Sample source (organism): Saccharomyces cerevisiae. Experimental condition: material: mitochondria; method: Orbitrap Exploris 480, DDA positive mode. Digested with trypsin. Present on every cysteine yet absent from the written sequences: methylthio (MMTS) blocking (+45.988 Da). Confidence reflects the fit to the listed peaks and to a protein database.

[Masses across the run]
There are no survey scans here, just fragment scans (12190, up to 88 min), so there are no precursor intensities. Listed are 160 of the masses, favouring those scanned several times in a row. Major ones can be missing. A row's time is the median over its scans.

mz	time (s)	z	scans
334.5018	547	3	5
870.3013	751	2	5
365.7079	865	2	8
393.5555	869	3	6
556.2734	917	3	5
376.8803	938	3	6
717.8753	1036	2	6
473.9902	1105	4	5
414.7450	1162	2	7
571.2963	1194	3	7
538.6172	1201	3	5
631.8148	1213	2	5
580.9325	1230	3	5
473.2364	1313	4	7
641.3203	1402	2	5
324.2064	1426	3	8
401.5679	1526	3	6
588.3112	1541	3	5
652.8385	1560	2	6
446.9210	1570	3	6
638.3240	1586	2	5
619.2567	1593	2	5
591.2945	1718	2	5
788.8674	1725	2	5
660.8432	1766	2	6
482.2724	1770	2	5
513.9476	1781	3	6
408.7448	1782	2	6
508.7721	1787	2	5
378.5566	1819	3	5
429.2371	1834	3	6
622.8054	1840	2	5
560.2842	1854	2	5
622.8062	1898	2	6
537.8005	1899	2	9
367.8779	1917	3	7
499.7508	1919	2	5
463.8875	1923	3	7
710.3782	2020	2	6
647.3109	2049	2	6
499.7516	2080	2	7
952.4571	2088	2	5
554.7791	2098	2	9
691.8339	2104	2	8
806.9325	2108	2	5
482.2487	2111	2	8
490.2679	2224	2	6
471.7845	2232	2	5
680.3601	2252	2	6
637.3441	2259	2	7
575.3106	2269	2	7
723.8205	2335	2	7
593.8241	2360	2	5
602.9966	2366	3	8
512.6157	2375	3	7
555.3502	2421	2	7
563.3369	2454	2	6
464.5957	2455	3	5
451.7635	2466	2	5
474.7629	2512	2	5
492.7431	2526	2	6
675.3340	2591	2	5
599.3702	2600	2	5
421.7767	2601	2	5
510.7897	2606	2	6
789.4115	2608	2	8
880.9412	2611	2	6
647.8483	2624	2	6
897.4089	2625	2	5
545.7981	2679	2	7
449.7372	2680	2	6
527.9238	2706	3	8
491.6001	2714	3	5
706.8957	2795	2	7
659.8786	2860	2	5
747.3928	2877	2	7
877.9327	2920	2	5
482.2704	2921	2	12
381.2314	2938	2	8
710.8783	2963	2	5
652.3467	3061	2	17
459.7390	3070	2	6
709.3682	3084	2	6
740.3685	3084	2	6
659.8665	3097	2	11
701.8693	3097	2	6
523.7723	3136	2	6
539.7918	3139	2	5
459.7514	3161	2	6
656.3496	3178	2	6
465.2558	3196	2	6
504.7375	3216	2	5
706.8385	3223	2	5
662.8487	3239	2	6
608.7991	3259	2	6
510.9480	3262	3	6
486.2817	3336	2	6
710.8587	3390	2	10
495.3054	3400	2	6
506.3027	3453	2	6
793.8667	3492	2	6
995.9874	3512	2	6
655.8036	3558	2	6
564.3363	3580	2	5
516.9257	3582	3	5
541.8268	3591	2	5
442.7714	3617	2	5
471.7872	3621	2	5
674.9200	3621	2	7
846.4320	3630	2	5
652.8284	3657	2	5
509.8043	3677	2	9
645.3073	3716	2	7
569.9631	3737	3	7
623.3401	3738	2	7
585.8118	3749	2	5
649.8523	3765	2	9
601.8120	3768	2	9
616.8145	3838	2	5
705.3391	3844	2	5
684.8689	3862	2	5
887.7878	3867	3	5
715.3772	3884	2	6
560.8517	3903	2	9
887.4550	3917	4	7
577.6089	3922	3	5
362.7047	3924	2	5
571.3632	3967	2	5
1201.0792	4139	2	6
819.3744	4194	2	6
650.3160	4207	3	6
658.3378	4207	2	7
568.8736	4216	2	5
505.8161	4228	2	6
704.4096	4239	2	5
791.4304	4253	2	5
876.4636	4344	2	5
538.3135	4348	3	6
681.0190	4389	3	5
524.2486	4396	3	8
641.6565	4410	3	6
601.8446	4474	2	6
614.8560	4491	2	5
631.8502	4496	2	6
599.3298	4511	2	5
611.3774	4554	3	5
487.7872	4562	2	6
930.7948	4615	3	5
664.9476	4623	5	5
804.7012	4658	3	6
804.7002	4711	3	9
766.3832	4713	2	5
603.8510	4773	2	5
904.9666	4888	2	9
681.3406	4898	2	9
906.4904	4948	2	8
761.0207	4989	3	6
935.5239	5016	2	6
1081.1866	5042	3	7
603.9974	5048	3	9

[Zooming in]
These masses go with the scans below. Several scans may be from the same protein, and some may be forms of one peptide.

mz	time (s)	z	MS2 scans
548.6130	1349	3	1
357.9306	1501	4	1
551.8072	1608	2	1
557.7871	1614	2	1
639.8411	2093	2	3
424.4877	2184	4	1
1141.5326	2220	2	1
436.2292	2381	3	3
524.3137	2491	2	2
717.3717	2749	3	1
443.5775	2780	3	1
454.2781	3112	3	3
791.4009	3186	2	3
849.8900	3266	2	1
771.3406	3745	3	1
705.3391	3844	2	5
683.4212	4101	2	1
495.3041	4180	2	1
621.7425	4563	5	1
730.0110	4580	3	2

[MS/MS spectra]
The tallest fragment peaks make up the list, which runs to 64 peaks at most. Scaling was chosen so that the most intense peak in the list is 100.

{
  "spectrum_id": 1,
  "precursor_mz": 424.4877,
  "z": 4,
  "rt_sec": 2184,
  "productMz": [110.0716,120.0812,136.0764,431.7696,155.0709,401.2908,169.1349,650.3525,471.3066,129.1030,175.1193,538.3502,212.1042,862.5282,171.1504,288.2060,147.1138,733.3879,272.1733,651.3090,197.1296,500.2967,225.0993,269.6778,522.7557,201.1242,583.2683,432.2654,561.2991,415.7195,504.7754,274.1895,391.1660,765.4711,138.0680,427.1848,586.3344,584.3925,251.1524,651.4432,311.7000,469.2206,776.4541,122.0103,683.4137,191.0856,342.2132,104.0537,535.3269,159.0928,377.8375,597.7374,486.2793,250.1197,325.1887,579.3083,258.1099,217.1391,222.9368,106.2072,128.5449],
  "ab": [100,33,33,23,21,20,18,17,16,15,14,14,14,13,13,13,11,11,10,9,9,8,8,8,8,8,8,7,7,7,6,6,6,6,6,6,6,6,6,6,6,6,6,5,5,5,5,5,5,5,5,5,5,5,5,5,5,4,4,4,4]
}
Matches:
* HSMLNLHPNIHIIR (confidence 99%)
Interpreted peaks:
immonium M	104.0537
immonium H	110.0716
y1	175.1193
b2	225.0993
y4^2+	269.6778
y2	288.2060
internal PNI	325.1887
y3	401.2908
y7^2+	431.7696
b4	469.2206
y8^2+	500.2967
b9^2+	522.7557
y4	538.3502
b10^2+	579.3083
b5	583.2683
y6	765.4711
y7	862.5282

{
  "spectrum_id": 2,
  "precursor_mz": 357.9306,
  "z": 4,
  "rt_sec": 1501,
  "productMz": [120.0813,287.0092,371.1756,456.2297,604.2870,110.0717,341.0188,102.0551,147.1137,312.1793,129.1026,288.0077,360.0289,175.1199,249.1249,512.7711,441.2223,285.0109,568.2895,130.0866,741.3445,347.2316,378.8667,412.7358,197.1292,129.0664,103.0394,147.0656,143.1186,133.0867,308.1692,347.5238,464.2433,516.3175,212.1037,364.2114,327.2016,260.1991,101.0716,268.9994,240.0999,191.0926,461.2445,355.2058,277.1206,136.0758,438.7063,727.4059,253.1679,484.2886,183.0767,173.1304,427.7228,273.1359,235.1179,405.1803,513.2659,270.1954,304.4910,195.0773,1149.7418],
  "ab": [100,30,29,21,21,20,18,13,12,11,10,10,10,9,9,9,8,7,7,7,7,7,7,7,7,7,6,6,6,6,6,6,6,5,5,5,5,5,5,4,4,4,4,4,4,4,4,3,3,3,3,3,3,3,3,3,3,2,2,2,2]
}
Matches:
* FEQLGIHYEHR (confidence 99%)
Interpreted peaks:
immonium Q	101.0716
immonium E	102.0551
immonium H	110.0717
immonium F	120.0813
immonium Y	136.0758
y1	175.1199
a2	249.1249
b2	277.1206
y7^3+	304.4910
y2	312.1793
y5^2+	371.1756
b3	405.1803
y6^2+	427.7228
y3	441.2223
y7^2+	456.2297
y8^2+	512.7711
y9-NH3^2+	568.2895
y4	604.2870
y5	741.3445

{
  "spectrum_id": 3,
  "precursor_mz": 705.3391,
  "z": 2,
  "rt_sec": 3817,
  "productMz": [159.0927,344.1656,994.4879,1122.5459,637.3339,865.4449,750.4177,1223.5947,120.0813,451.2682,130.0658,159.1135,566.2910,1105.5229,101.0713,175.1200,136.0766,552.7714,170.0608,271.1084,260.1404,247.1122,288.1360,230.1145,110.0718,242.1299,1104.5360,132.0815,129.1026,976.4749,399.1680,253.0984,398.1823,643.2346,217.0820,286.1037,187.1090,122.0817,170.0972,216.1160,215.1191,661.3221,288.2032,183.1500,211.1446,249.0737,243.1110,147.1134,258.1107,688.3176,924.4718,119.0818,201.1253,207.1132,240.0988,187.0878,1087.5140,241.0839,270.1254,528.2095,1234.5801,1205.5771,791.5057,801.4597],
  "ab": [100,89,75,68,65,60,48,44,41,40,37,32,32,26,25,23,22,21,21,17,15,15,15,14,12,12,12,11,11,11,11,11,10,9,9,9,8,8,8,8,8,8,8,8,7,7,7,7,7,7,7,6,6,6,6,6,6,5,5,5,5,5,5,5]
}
Matches:
* WTQEDLADYLR (confidence 99%)
Interpreted peaks:
immonium Q	101.0713
immonium Y	136.0766
immonium W	159.0927
y1	175.1200
internal TQ	230.1145
internal QE-H2O	240.0988
internal QE	258.1107
a2	260.1404
b2-H2O	270.1254
b2	288.1360
y2	288.2032
b3-H2O	398.1823
b3-NH3	399.1680
y3	451.2682
b4-NH3	528.2095
y9-H2O^2+	552.7714
y4	566.2910
y5	637.3339
b5-NH3	643.2346
y6	750.4177
y7	865.4449
y8-H2O	976.4749
y8	994.4879
y9-H2O	1104.5360
y9-NH3	1105.5229
y9	1122.5459
y10-H2O	1205.5771
y10	1223.5947

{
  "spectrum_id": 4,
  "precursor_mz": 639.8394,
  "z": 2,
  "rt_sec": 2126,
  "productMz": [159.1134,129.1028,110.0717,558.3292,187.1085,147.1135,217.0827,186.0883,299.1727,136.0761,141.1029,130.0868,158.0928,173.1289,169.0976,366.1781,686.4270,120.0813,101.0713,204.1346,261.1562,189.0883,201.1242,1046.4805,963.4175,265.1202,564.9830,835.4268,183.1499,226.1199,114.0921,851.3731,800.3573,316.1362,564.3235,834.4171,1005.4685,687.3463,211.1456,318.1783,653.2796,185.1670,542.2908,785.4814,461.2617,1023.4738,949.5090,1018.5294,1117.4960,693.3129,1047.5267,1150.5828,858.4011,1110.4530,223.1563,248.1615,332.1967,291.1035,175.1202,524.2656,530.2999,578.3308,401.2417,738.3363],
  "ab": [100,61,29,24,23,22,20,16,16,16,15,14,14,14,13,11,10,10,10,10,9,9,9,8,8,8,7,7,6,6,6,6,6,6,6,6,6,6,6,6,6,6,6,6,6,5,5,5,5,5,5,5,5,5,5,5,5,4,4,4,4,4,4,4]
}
Matches:
* KDSINEFLANK (confidence 90%)
Interpreted peaks:
immonium F	120.0813
y1-H2O	129.1028
y1-NH3	130.0868
y1	147.1135
b2-H2O	226.1199
y2	261.1562
y3	332.1967
b6	687.3463
b7	834.4171
y7	835.4268
b9	1018.5294
y10	1150.5828

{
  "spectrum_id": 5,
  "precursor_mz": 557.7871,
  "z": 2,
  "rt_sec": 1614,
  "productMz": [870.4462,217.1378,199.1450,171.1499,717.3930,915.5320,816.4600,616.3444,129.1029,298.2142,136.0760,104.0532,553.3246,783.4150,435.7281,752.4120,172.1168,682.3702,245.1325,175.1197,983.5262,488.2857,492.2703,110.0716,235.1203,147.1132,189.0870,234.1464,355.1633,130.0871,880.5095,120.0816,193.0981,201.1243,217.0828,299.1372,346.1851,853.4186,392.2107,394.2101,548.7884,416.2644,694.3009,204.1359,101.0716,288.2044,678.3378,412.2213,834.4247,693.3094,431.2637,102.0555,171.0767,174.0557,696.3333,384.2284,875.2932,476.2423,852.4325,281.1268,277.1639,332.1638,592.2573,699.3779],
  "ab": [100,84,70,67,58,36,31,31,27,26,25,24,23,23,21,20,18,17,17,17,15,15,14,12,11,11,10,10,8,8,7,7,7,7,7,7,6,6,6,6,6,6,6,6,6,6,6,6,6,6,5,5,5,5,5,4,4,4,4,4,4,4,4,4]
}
Matches:
* MLSTEHQLR (confidence 99%)
Interpreted peaks:
immonium Q	101.0716
immonium E	102.0555
immonium M	104.0532
immonium H	110.0716
y1	175.1197
a2	217.1378
b2	245.1325
y4^2+	277.1639
y2	288.2044
b3	332.1638
y6^2+	392.2107
y3	416.2644
y7^2+	435.7281
y8^2+	492.2703
precursor-H2O^2+	548.7884
y4	553.3246
y5	682.3702
y6	783.4150
y7-H2O	852.4325
y7-NH3	853.4186
y7	870.4462
y8	983.5262

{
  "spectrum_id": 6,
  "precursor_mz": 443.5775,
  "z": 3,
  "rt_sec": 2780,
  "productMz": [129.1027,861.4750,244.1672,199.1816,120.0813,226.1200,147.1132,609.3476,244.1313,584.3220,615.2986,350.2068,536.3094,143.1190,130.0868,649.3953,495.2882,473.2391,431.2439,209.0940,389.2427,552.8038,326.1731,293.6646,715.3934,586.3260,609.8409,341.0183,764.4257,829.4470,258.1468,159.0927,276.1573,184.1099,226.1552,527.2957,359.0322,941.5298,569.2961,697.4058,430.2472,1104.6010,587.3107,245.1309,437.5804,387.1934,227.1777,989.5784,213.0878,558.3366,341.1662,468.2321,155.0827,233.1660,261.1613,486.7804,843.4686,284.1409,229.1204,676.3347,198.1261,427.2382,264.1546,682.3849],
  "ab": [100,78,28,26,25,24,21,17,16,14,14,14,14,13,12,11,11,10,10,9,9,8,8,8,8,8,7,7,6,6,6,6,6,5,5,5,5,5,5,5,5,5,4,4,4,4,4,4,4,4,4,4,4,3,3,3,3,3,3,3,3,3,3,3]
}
Matches:
* QMKPFLGPWPK (confidence 99%)
Interpreted peaks:
immonium F	120.0813
y1-H2O	129.1027
y1-NH3	130.0868
y1	147.1132
immonium W	159.0927
y2-H2O	226.1552
y2	244.1672
y4^2+	264.1546
y3	430.2472
precursor-H2O^3+	437.5804
b4-NH3	468.2321
y4	527.2957
y5	584.3220
b5-NH3	615.2986
y6	697.4058
y8	941.5298
Apparently also in the isolation window: LLDKPDIFLEK (3+, m/z 444.26): b2 227.1777, y2 276.1573, y3 389.2427, y4 536.3094, y5 649.3953, b6 682.3849, y6 764.4257, y7 861.4750, y8 989.5784, y9 1104.6010

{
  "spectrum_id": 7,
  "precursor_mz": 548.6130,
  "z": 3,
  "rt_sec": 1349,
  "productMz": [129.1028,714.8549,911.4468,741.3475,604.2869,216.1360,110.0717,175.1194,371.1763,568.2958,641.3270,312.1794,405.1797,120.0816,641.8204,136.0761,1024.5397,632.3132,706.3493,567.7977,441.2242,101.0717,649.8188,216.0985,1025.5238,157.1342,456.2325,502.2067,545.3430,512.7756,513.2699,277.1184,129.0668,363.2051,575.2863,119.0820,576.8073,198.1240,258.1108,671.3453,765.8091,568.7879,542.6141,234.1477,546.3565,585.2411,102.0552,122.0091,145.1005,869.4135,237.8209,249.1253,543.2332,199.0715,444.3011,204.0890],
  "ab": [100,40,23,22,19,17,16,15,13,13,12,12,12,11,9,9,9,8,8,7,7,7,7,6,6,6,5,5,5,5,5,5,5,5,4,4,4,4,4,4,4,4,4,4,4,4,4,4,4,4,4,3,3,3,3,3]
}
Relative to scan 2, this peptide measures about 215.12 Da heavier. The peaks in common include that scan's y1, y2, y3, y4, y5, y5^2+, y7^2+ and y8^2+.
Matches:
* SKFEQLGIHYEHR (confidence 99%)
Interpreted peaks:
immonium Q	101.0717
immonium E	102.0552
immonium H	110.0717
immonium F	120.0816
immonium Y	136.0761
y1	175.1194
b2-H2O	198.1240
b2	216.1360
internal FE-CO	249.1253
internal EQ	258.1108
internal FE	277.1184
y2	312.1794
b3	363.2051
y5^2+	371.1763
internal FEQ	405.1797
y3	441.2242
y7^2+	456.2325
y8^2+	512.7756
precursor-H2O^3+	542.6141
y9-H2O^2+	567.7977
y9-NH3^2+	568.2958
y9^2+	576.8073
y4	604.2869
y10-H2O^2+	632.3132
y10^2+	641.3270
y11-NH3^2+	706.3493
y11^2+	714.8549
y5	741.3475
y7	911.4468
y8	1024.5397

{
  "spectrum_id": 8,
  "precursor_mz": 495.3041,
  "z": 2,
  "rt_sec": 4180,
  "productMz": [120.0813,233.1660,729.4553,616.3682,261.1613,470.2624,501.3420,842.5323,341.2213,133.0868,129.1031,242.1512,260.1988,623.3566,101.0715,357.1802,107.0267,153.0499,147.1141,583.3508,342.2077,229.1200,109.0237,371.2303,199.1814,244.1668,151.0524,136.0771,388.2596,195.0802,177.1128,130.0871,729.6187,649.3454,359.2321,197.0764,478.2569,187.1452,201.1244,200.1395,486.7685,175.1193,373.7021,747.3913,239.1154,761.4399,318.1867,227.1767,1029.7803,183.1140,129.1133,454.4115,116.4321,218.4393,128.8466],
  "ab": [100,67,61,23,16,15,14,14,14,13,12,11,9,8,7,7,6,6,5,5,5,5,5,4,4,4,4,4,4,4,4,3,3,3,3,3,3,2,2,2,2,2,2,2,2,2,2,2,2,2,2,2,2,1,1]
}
Matches:
* FLLDLQIK (confidence 99%)
Interpreted peaks:
immonium Q	101.0715
immonium F	120.0813
y1-H2O	129.1031
y1-NH3	130.0871
y1	147.1141
internal LL-CO	199.1814
internal LD-CO	201.1244
internal LL	227.1767
internal LD	229.1200
a2	233.1660
internal LQ	242.1512
y2	260.1988
b2	261.1613
internal DLQ	357.1802
y3-NH3	371.2303
y3	388.2596
internal LDLQ	470.2624
y4	501.3420
y5	616.3682
y6	729.4553
y7	842.5323

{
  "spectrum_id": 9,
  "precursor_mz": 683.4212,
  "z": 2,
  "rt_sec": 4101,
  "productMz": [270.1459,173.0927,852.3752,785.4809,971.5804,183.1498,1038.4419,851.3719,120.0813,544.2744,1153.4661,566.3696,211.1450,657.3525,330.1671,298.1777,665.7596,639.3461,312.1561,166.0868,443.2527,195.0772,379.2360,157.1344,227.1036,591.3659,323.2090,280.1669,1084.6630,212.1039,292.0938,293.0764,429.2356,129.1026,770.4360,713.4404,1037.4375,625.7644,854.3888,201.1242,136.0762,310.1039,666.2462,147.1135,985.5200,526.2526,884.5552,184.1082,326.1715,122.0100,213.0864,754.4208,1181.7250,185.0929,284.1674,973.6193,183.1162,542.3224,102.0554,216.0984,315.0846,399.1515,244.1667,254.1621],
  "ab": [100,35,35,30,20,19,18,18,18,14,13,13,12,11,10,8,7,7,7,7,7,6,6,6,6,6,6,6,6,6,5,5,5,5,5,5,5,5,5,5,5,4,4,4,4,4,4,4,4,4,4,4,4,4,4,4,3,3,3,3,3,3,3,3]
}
Matches:
* ALPLSVPVTIIDK (confidence 90%)
Interpreted peaks:
y1-H2O	129.1026
y1	147.1135
a2	157.1344
y11^2+	591.3659
y7	785.4809
y8	884.5552
y9	971.5804
b10-H2O	973.6193
y10	1084.6630
y11	1181.7250

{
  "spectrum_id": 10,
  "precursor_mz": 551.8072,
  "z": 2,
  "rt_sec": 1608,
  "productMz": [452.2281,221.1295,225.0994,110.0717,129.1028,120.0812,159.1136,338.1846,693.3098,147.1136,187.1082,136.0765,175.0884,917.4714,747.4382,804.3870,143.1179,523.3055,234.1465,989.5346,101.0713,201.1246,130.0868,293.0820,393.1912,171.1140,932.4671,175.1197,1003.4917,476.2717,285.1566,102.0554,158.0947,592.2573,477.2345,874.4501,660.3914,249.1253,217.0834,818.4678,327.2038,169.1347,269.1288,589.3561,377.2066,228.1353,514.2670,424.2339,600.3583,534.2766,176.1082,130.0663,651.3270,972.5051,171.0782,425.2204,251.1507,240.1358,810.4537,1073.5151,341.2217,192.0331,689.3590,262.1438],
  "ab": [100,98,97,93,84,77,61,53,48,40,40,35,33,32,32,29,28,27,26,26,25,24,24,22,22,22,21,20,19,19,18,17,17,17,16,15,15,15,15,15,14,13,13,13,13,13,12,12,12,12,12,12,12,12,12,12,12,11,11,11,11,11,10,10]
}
Matches:
* LGNASAITIDK (confidence 99%)
Interpreted peaks:
y1-H2O	129.1028
y1-NH3	130.0868
a2	143.1179
y1	147.1136
b2	171.1140
y2	262.1438
b3	285.1566
b4-H2O	338.1846
b5-H2O	425.2204
y4	476.2717
b6	514.2670
y5	589.3561
y6	660.3914
y7	747.4382
y8	818.4678
y10-NH3	972.5051
y10	989.5346

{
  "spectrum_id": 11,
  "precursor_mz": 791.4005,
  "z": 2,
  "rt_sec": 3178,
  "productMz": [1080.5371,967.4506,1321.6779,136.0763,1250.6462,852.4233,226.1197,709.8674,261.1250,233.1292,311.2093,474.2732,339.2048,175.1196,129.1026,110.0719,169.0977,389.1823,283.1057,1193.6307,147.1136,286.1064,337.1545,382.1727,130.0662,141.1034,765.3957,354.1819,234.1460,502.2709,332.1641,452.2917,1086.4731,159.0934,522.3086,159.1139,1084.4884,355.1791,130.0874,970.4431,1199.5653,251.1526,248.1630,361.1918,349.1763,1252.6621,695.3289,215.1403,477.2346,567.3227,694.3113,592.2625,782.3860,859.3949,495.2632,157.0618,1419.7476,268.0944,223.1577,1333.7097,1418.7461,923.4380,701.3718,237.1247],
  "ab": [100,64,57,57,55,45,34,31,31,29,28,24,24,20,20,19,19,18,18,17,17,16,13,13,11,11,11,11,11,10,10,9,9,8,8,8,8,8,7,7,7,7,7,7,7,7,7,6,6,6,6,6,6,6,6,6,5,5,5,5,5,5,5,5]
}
Matches:
* YPAGILDSNEAYLR (confidence 99%)
Interpreted peaks:
immonium Y	136.0763
internal PA-CO	141.1034
internal PA	169.0977
y1	175.1196
internal PAG	226.1197
a2	233.1292
b2	261.1250
b3	332.1641
internal PAGI	339.2048
a4	361.1918
b4	389.1823
internal PAGIL	452.2917
a5	474.2732
internal EAYL	477.2346
b5	502.2709
y4	522.3086
y13-NH3^2+	701.3718
y13^2+	709.8674
y6	765.3957
precursor-H2O^2+	782.3860
y7	852.4233
y8	967.4506
y9	1080.5371
y10	1193.6307
y11	1250.6462
y12	1321.6779
y13	1418.7461
y13 13C	1419.7476

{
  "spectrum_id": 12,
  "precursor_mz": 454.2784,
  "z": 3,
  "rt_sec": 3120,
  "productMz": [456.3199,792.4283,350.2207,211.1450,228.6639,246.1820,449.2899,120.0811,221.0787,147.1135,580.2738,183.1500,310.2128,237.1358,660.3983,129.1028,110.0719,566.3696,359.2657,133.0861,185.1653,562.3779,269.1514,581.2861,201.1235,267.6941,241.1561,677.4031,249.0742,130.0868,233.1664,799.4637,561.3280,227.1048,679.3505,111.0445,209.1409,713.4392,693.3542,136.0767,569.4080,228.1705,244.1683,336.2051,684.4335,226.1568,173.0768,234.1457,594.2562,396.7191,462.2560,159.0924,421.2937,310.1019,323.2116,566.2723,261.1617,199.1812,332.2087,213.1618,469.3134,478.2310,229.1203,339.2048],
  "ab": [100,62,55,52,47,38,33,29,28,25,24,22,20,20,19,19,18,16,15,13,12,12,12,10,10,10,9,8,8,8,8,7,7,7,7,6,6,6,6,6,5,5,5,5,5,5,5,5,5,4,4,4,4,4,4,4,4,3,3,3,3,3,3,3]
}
Matches:
* LVHVIDDIPLVK (confidence 99%)
Interpreted peaks:
immonium H	110.0719
y1-H2O	129.1028
y1-NH3	130.0868
y1	147.1135
internal IP-CO	183.1500
a2	185.1653
internal ID-CO	201.1235
internal VH-CO	209.1409
internal IP	211.1450
b2	213.1618
y2-H2O	228.1705
y4^2+	228.6639
internal ID	229.1203
internal VH	237.1358
y2	246.1820
internal PLV	310.2128
b3-H2O	332.2087
internal VHV	336.2051
b6^2+	339.2048
b3	350.2207
y3	359.2657
b7^2+	396.7191
a4	421.2937
b4	449.2899
y4	456.3199
b5	562.3779
y5	569.4080
b6	677.4031
y6	684.4335
b7	792.4283
y7	799.4637

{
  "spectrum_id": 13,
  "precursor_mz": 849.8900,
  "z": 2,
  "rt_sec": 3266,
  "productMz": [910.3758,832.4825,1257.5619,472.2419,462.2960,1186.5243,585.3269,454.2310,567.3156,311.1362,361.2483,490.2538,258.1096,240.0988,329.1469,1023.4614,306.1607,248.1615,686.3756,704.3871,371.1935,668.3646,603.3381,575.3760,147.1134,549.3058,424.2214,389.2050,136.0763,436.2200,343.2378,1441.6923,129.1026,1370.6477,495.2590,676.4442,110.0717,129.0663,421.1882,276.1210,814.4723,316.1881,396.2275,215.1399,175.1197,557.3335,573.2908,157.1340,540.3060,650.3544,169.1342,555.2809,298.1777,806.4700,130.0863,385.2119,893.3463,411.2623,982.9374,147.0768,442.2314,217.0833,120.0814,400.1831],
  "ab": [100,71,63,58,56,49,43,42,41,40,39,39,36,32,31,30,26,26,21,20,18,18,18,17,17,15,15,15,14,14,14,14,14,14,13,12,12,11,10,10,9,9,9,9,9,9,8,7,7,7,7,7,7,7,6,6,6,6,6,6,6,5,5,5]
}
Matches:
* TVFKSSSM[Oxidation]DEFYNK (confidence 25%)
* something else (confidence 75%)
Interpreted peaks:
immonium F	120.0814
y1-H2O	129.1026
y1-NH3	130.0863
immonium Y	136.0763
y1	147.1134
y3	424.2214
b6	650.3544
b11-H2O	1257.5619

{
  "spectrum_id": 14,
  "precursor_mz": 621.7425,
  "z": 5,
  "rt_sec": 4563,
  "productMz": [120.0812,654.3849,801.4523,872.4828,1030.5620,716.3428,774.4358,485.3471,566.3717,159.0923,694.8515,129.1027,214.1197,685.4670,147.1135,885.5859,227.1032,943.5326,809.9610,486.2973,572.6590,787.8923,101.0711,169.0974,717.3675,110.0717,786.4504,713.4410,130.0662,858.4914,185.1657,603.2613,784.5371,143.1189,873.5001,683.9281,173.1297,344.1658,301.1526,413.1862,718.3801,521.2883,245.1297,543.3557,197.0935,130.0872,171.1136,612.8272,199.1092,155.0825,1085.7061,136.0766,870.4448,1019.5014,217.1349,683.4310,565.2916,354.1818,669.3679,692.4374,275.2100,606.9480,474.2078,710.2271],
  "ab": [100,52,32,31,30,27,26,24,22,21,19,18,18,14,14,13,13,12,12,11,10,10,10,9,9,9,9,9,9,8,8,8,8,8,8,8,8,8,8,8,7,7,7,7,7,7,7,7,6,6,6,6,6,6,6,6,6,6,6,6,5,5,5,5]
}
Matches:
* IGHNVAFMPHVGQWFQGISLTVSIPIKK (confidence 90%)
Interpreted peaks:
immonium Q	101.0711
immonium H	110.0717
immonium F	120.0812
y1-H2O	129.1027
y1-NH3	130.0872
a2	143.1189
y1	147.1135
immonium W	159.0923
b2	171.1136
y2	275.2100
y4	485.3471
b5	521.2883
y10^2+	543.3557
y13-H2O^2+	683.4310
y13-NH3^2+	683.9281
y6	685.4670
y13^2+	692.4374
b13^2+	694.8515
y7	784.5371
b14^2+	787.8923
b8	870.4448
y8	885.5859
y10	1085.7061

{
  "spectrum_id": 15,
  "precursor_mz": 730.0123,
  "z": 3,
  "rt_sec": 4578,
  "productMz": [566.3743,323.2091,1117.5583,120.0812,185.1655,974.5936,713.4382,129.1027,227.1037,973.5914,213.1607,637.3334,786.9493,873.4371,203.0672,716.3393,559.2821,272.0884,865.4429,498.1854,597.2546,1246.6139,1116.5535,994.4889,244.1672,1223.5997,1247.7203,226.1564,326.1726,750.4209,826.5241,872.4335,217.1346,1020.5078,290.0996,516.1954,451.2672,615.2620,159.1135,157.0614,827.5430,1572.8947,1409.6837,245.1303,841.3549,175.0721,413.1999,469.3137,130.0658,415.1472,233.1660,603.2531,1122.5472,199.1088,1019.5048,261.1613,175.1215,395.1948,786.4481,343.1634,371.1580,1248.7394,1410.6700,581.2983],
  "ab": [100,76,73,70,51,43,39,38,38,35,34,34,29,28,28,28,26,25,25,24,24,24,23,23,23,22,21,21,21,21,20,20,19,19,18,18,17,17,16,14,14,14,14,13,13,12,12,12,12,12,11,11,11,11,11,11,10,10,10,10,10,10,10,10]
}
Relative to scan 3, this peptide measures about 778.35 Da heavier. The peaks in common include that scan's y1, y3, y5, y6, y7, y8, y9 and y10.
Matches:
* SDSVFDKWTQEDLADYLR (confidence 99%)
Interpreted peaks:
immonium F	120.0812
a2	175.0721
y1	175.1215
b2	203.0672
b3-H2O	272.0884
b3	290.0996
b4-H2O	371.1580
y3	451.2672
y5	637.3334
y6	750.4209
y7	865.4429
y8	994.4889
y9	1122.5472
y10	1223.5997
y11	1409.6837

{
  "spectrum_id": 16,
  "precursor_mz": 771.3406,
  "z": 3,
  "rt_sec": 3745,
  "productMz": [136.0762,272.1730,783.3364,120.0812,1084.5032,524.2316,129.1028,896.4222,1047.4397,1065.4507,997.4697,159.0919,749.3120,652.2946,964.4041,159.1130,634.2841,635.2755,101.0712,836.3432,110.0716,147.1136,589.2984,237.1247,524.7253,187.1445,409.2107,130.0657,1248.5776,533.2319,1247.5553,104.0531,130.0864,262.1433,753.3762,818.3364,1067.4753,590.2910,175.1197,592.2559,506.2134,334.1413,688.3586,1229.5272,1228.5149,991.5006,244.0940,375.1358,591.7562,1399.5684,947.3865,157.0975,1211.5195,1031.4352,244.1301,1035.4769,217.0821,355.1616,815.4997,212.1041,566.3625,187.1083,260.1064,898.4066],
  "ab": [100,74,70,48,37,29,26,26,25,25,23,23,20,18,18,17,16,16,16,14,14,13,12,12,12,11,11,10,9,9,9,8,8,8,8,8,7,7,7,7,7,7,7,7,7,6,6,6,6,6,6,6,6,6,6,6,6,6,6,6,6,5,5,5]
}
Matches:
* KDDFQDSQTYSTIMQDFDK (confidence 99%)
Interpreted peaks:
immonium Q	101.0712
immonium M	104.0531
immonium F	120.0812
y1-H2O	129.1028
y1-NH3	130.0864
immonium Y	136.0762
y1	147.1136
internal QD	244.0940
b2	244.1301
internal MQ	260.1064
y2	262.1433
internal MQD	375.1358
y3	409.2107
y4	524.2316
b9^2+	533.2319
b5	634.2841
y5-NH3	635.2755
y5	652.2946
b6	749.3120
y6	783.3364
b7-H2O	818.3364
b7	836.3432
y7	896.4222
b8-NH3	947.3865
b8	964.4041
y8	997.4697
b9-H2O	1047.4397
b9	1065.4507
y9-NH3	1067.4753
y9	1084.5032
b10	1228.5149
b10 13C	1229.5272
y10	1247.5553
b12-NH3	1399.5684

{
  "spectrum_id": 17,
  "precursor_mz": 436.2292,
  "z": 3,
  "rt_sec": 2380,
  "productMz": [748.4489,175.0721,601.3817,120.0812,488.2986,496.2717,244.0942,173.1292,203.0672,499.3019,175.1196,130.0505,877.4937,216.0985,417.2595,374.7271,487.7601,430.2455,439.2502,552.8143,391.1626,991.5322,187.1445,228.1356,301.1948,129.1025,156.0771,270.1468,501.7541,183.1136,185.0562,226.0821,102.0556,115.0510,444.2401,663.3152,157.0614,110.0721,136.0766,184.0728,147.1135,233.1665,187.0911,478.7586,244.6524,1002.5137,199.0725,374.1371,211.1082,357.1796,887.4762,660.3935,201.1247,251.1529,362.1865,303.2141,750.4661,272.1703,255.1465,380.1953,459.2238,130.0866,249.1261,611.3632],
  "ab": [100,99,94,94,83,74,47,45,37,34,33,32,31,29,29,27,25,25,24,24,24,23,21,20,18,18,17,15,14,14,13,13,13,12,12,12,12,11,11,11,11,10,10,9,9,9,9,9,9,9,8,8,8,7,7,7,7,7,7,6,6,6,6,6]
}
Matches:
* DSINEFLANKR (confidence 99%)
Interpreted peaks:
immonium E	102.0556
immonium F	120.0812
internal SI-CO	173.1292
a2	175.0721
y1	175.1196
internal SI-H2O	183.1136
b2-H2O	185.0562
internal SI	201.1247
b2	203.0672
internal NE-CO	216.0985
internal NE-H2O	226.0821
internal IN	228.1356
internal NE	244.0942
y4^2+	244.6524
y5^2+	301.1948
y2	303.2141
internal INE	357.1796
y6^2+	374.7271
internal NEF	391.1626
y3	417.2595
y7-H2O^2+	430.2455
y7^2+	439.2502
y8-NH3^2+	487.7601
y4	488.2986
y8^2+	496.2717
y9^2+	552.8143
y5	601.3817
y6	748.4489
y7	877.4937
y8	991.5322

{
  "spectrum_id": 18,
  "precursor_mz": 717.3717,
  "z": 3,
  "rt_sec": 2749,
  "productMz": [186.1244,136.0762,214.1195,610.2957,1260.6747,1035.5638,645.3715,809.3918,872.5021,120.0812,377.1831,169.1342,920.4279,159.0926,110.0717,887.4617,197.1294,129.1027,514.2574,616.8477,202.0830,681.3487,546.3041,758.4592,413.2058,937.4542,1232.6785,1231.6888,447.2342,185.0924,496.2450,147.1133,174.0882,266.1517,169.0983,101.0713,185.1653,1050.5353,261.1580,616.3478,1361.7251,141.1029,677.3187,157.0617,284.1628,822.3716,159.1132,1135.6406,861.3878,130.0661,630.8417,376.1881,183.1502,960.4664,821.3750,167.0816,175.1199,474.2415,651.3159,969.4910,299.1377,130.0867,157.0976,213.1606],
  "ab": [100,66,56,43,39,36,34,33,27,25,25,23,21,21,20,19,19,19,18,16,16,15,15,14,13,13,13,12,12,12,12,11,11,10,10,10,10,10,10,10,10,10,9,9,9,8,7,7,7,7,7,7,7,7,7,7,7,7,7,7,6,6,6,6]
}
Matches:
* NVYPSVETPLLQGAAPHDNK (confidence 90%)
Interpreted peaks:
immonium Q	101.0713
immonium H	110.0717
y1-H2O	129.1027
y1-NH3	130.0867
immonium Y	136.0762
internal AP-CO	141.1029
y1	147.1133
internal PS-CO	157.0976
internal PS-H2O	167.0816
internal AP	169.0983
internal PS	185.0924
a2	186.1244
b2	214.1195
y2	261.1580
internal PSV-H2O	266.1517
internal PSV	284.1628
y3	376.1881
b3	377.1831
internal PSVE	413.2058
b4	474.2415
y5	610.2957
y12^2+	630.8417
y8	809.3918
y17^2+	887.4617
y9-NH3	920.4279
y9	937.4542
y10	1050.5353
y12	1260.6747
y13	1361.7251
Apparently also in the isolation window: NSPVYNIVVANSR (2+, m/z 716.88): y1 175.1199, b2 202.0830, b3 299.1377, y4 447.2342, y5 546.3041, y6 645.3715, y7 758.4592, y8 872.5021, y9 1035.5638, y11 1231.6888

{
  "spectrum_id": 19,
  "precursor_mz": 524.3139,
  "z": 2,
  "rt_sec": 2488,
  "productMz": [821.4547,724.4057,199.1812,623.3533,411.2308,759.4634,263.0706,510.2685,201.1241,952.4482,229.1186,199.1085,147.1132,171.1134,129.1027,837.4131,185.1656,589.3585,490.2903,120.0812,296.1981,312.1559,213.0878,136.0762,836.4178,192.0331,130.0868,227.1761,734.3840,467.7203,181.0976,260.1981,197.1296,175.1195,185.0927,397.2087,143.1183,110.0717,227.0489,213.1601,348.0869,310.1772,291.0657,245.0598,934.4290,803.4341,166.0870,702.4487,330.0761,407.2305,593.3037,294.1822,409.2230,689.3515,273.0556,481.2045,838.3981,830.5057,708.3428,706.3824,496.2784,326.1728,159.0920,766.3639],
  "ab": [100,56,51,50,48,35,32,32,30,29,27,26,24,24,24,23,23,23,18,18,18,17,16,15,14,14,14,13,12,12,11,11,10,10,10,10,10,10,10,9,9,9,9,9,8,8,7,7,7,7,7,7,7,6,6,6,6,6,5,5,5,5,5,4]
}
Matches:
* ILPTITYAR (confidence 99%)
Interpreted peaks:
immonium Y	136.0762
y1	175.1195
a2	199.1812
b2	227.1761
y3	409.2230
y7^2+	411.2308
y4	510.2685
y5	623.3533
y6	724.4057
y7	821.4547

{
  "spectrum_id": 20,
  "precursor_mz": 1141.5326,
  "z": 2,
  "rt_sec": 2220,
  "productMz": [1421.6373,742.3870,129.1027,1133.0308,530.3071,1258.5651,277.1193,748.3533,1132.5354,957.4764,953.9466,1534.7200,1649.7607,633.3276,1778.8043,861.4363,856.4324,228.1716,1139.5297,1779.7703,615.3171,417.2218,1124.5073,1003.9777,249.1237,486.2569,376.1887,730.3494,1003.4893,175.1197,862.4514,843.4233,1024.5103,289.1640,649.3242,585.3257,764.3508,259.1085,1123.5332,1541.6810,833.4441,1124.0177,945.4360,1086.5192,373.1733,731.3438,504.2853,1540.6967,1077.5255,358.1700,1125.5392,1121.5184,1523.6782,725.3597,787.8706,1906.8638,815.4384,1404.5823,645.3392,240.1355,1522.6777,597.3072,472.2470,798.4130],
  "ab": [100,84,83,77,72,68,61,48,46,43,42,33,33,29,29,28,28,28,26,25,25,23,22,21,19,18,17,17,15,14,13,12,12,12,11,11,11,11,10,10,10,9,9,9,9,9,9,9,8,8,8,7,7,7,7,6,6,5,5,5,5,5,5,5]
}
Matches:
* EFVKEDIYDGETNPDLQNR (confidence 99%)
Interpreted peaks:
y1	175.1197
internal VK	228.1716
a2	249.1237
b2-H2O	259.1085
b2	277.1193
y2	289.1640
internal KED	373.1733
b3	376.1887
y3	417.2218
internal KEDI	486.2569
b4	504.2853
y4	530.3071
b5-H2O	615.3171
b5	633.3276
y5	645.3392
y6-NH3	725.3597
b6-H2O	730.3494
y6	742.3870
b6	748.3533
a7	833.4441
b7-H2O	843.4233
y7	856.4324
b7	861.4363
y16-NH3^2+	945.4360
y16^2+	953.9466
y8	957.4764
y17^2+	1003.4893
b8	1024.5103
y9	1086.5192
b9-H2O	1121.5184
y10-H2O	1125.5392
precursor-H2O^2+	1132.5354
precursor-NH3^2+	1133.0308
b9	1139.5297
y11	1258.5651
y12	1421.6373
b13-H2O	1522.6777
b13-NH3	1523.6782
y13	1534.7200
b13	1540.6967
y14	1649.7607
y15	1778.8043
y16	1906.8638

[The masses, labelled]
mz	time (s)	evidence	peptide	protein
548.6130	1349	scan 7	SKFEQLGIHYEHR	IDP1
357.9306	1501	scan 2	FEQLGIHYEHR	IDP1
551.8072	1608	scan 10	LGNASAITIDK	EXO84
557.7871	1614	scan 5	MLSTEHQLR	MSC1
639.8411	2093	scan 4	KDSINEFLANK	AIM41
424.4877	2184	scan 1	HSMLNLHPNIHIIR	SPO14
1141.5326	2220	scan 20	EFVKEDIYDGETNPDLQNR	AIM9
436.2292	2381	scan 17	DSINEFLANKR	AIM41
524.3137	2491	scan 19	ILPTITYAR	TCM62
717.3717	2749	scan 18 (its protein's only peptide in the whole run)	NVYPSVETPLLQGAAPHDNK	SNA4 (rests on one peptide)
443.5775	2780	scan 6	QMKPFLGPWPK	AIM9
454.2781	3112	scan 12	LVHVIDDIPLVK	ARG5,6
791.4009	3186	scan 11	YPAGILDSNEAYLR	TCM62
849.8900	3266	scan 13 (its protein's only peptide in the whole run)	TVFKSSSM[Oxidation]DEFYNK (only a guess)	SKS1, if the peptide is right (rests on one peptide)
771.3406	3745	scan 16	KDDFQDSQTYSTIMQDFDK	MSC1
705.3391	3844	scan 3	WTQEDLADYLR	MSC1
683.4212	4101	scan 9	ALPLSVPVTIIDK	SEG2
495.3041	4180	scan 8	FLLDLQIK	YBL086C
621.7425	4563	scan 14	IGHNVAFMPHVGQWFQGISLTVSIPIKK	ARG5,6
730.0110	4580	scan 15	SDSVFDKWTQEDLADYLR	MSC1

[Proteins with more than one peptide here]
- Scans 2 and 7: 2 peptides of Isocitrate dehydrogenase [NADP], mitochondrial (IDP1, P21954). These scans cover residues 254-266 of its 428 residues.
- Scans 3, 5, 15 and 16: 4 peptides of Meiotic sister chromatid recombination protein 1 (MSC1, Q03104). These scans cover residues 24-41, 361-369 and 409-427 of its 513 residues.
- Scans 4 and 17: 2 peptides of Altered inheritance of mitochondria protein 41, mitochondrial (AIM41, Q12032). These scans cover residues 87-98 of its 185 residues.
- Scans 6 and 20: 2 peptides of Altered inheritance of mitochondria protein 9, mitochondrial (AIM9, P40053). These scans cover residues 287-305 and 328-338 of its 627 residues.
- Scans 11 and 19: 2 peptides of Mitochondrial chaperone TCM62 (TCM62, P38228). These scans cover residues 228-241 and 272-280 of its 572 residues.
- Scans 12 and 14: 2 peptides of Protein ARG5,6, mitochondrial (ARG5,6, Q01217). These scans cover residues 741-768 and 789-800 of its 863 residues.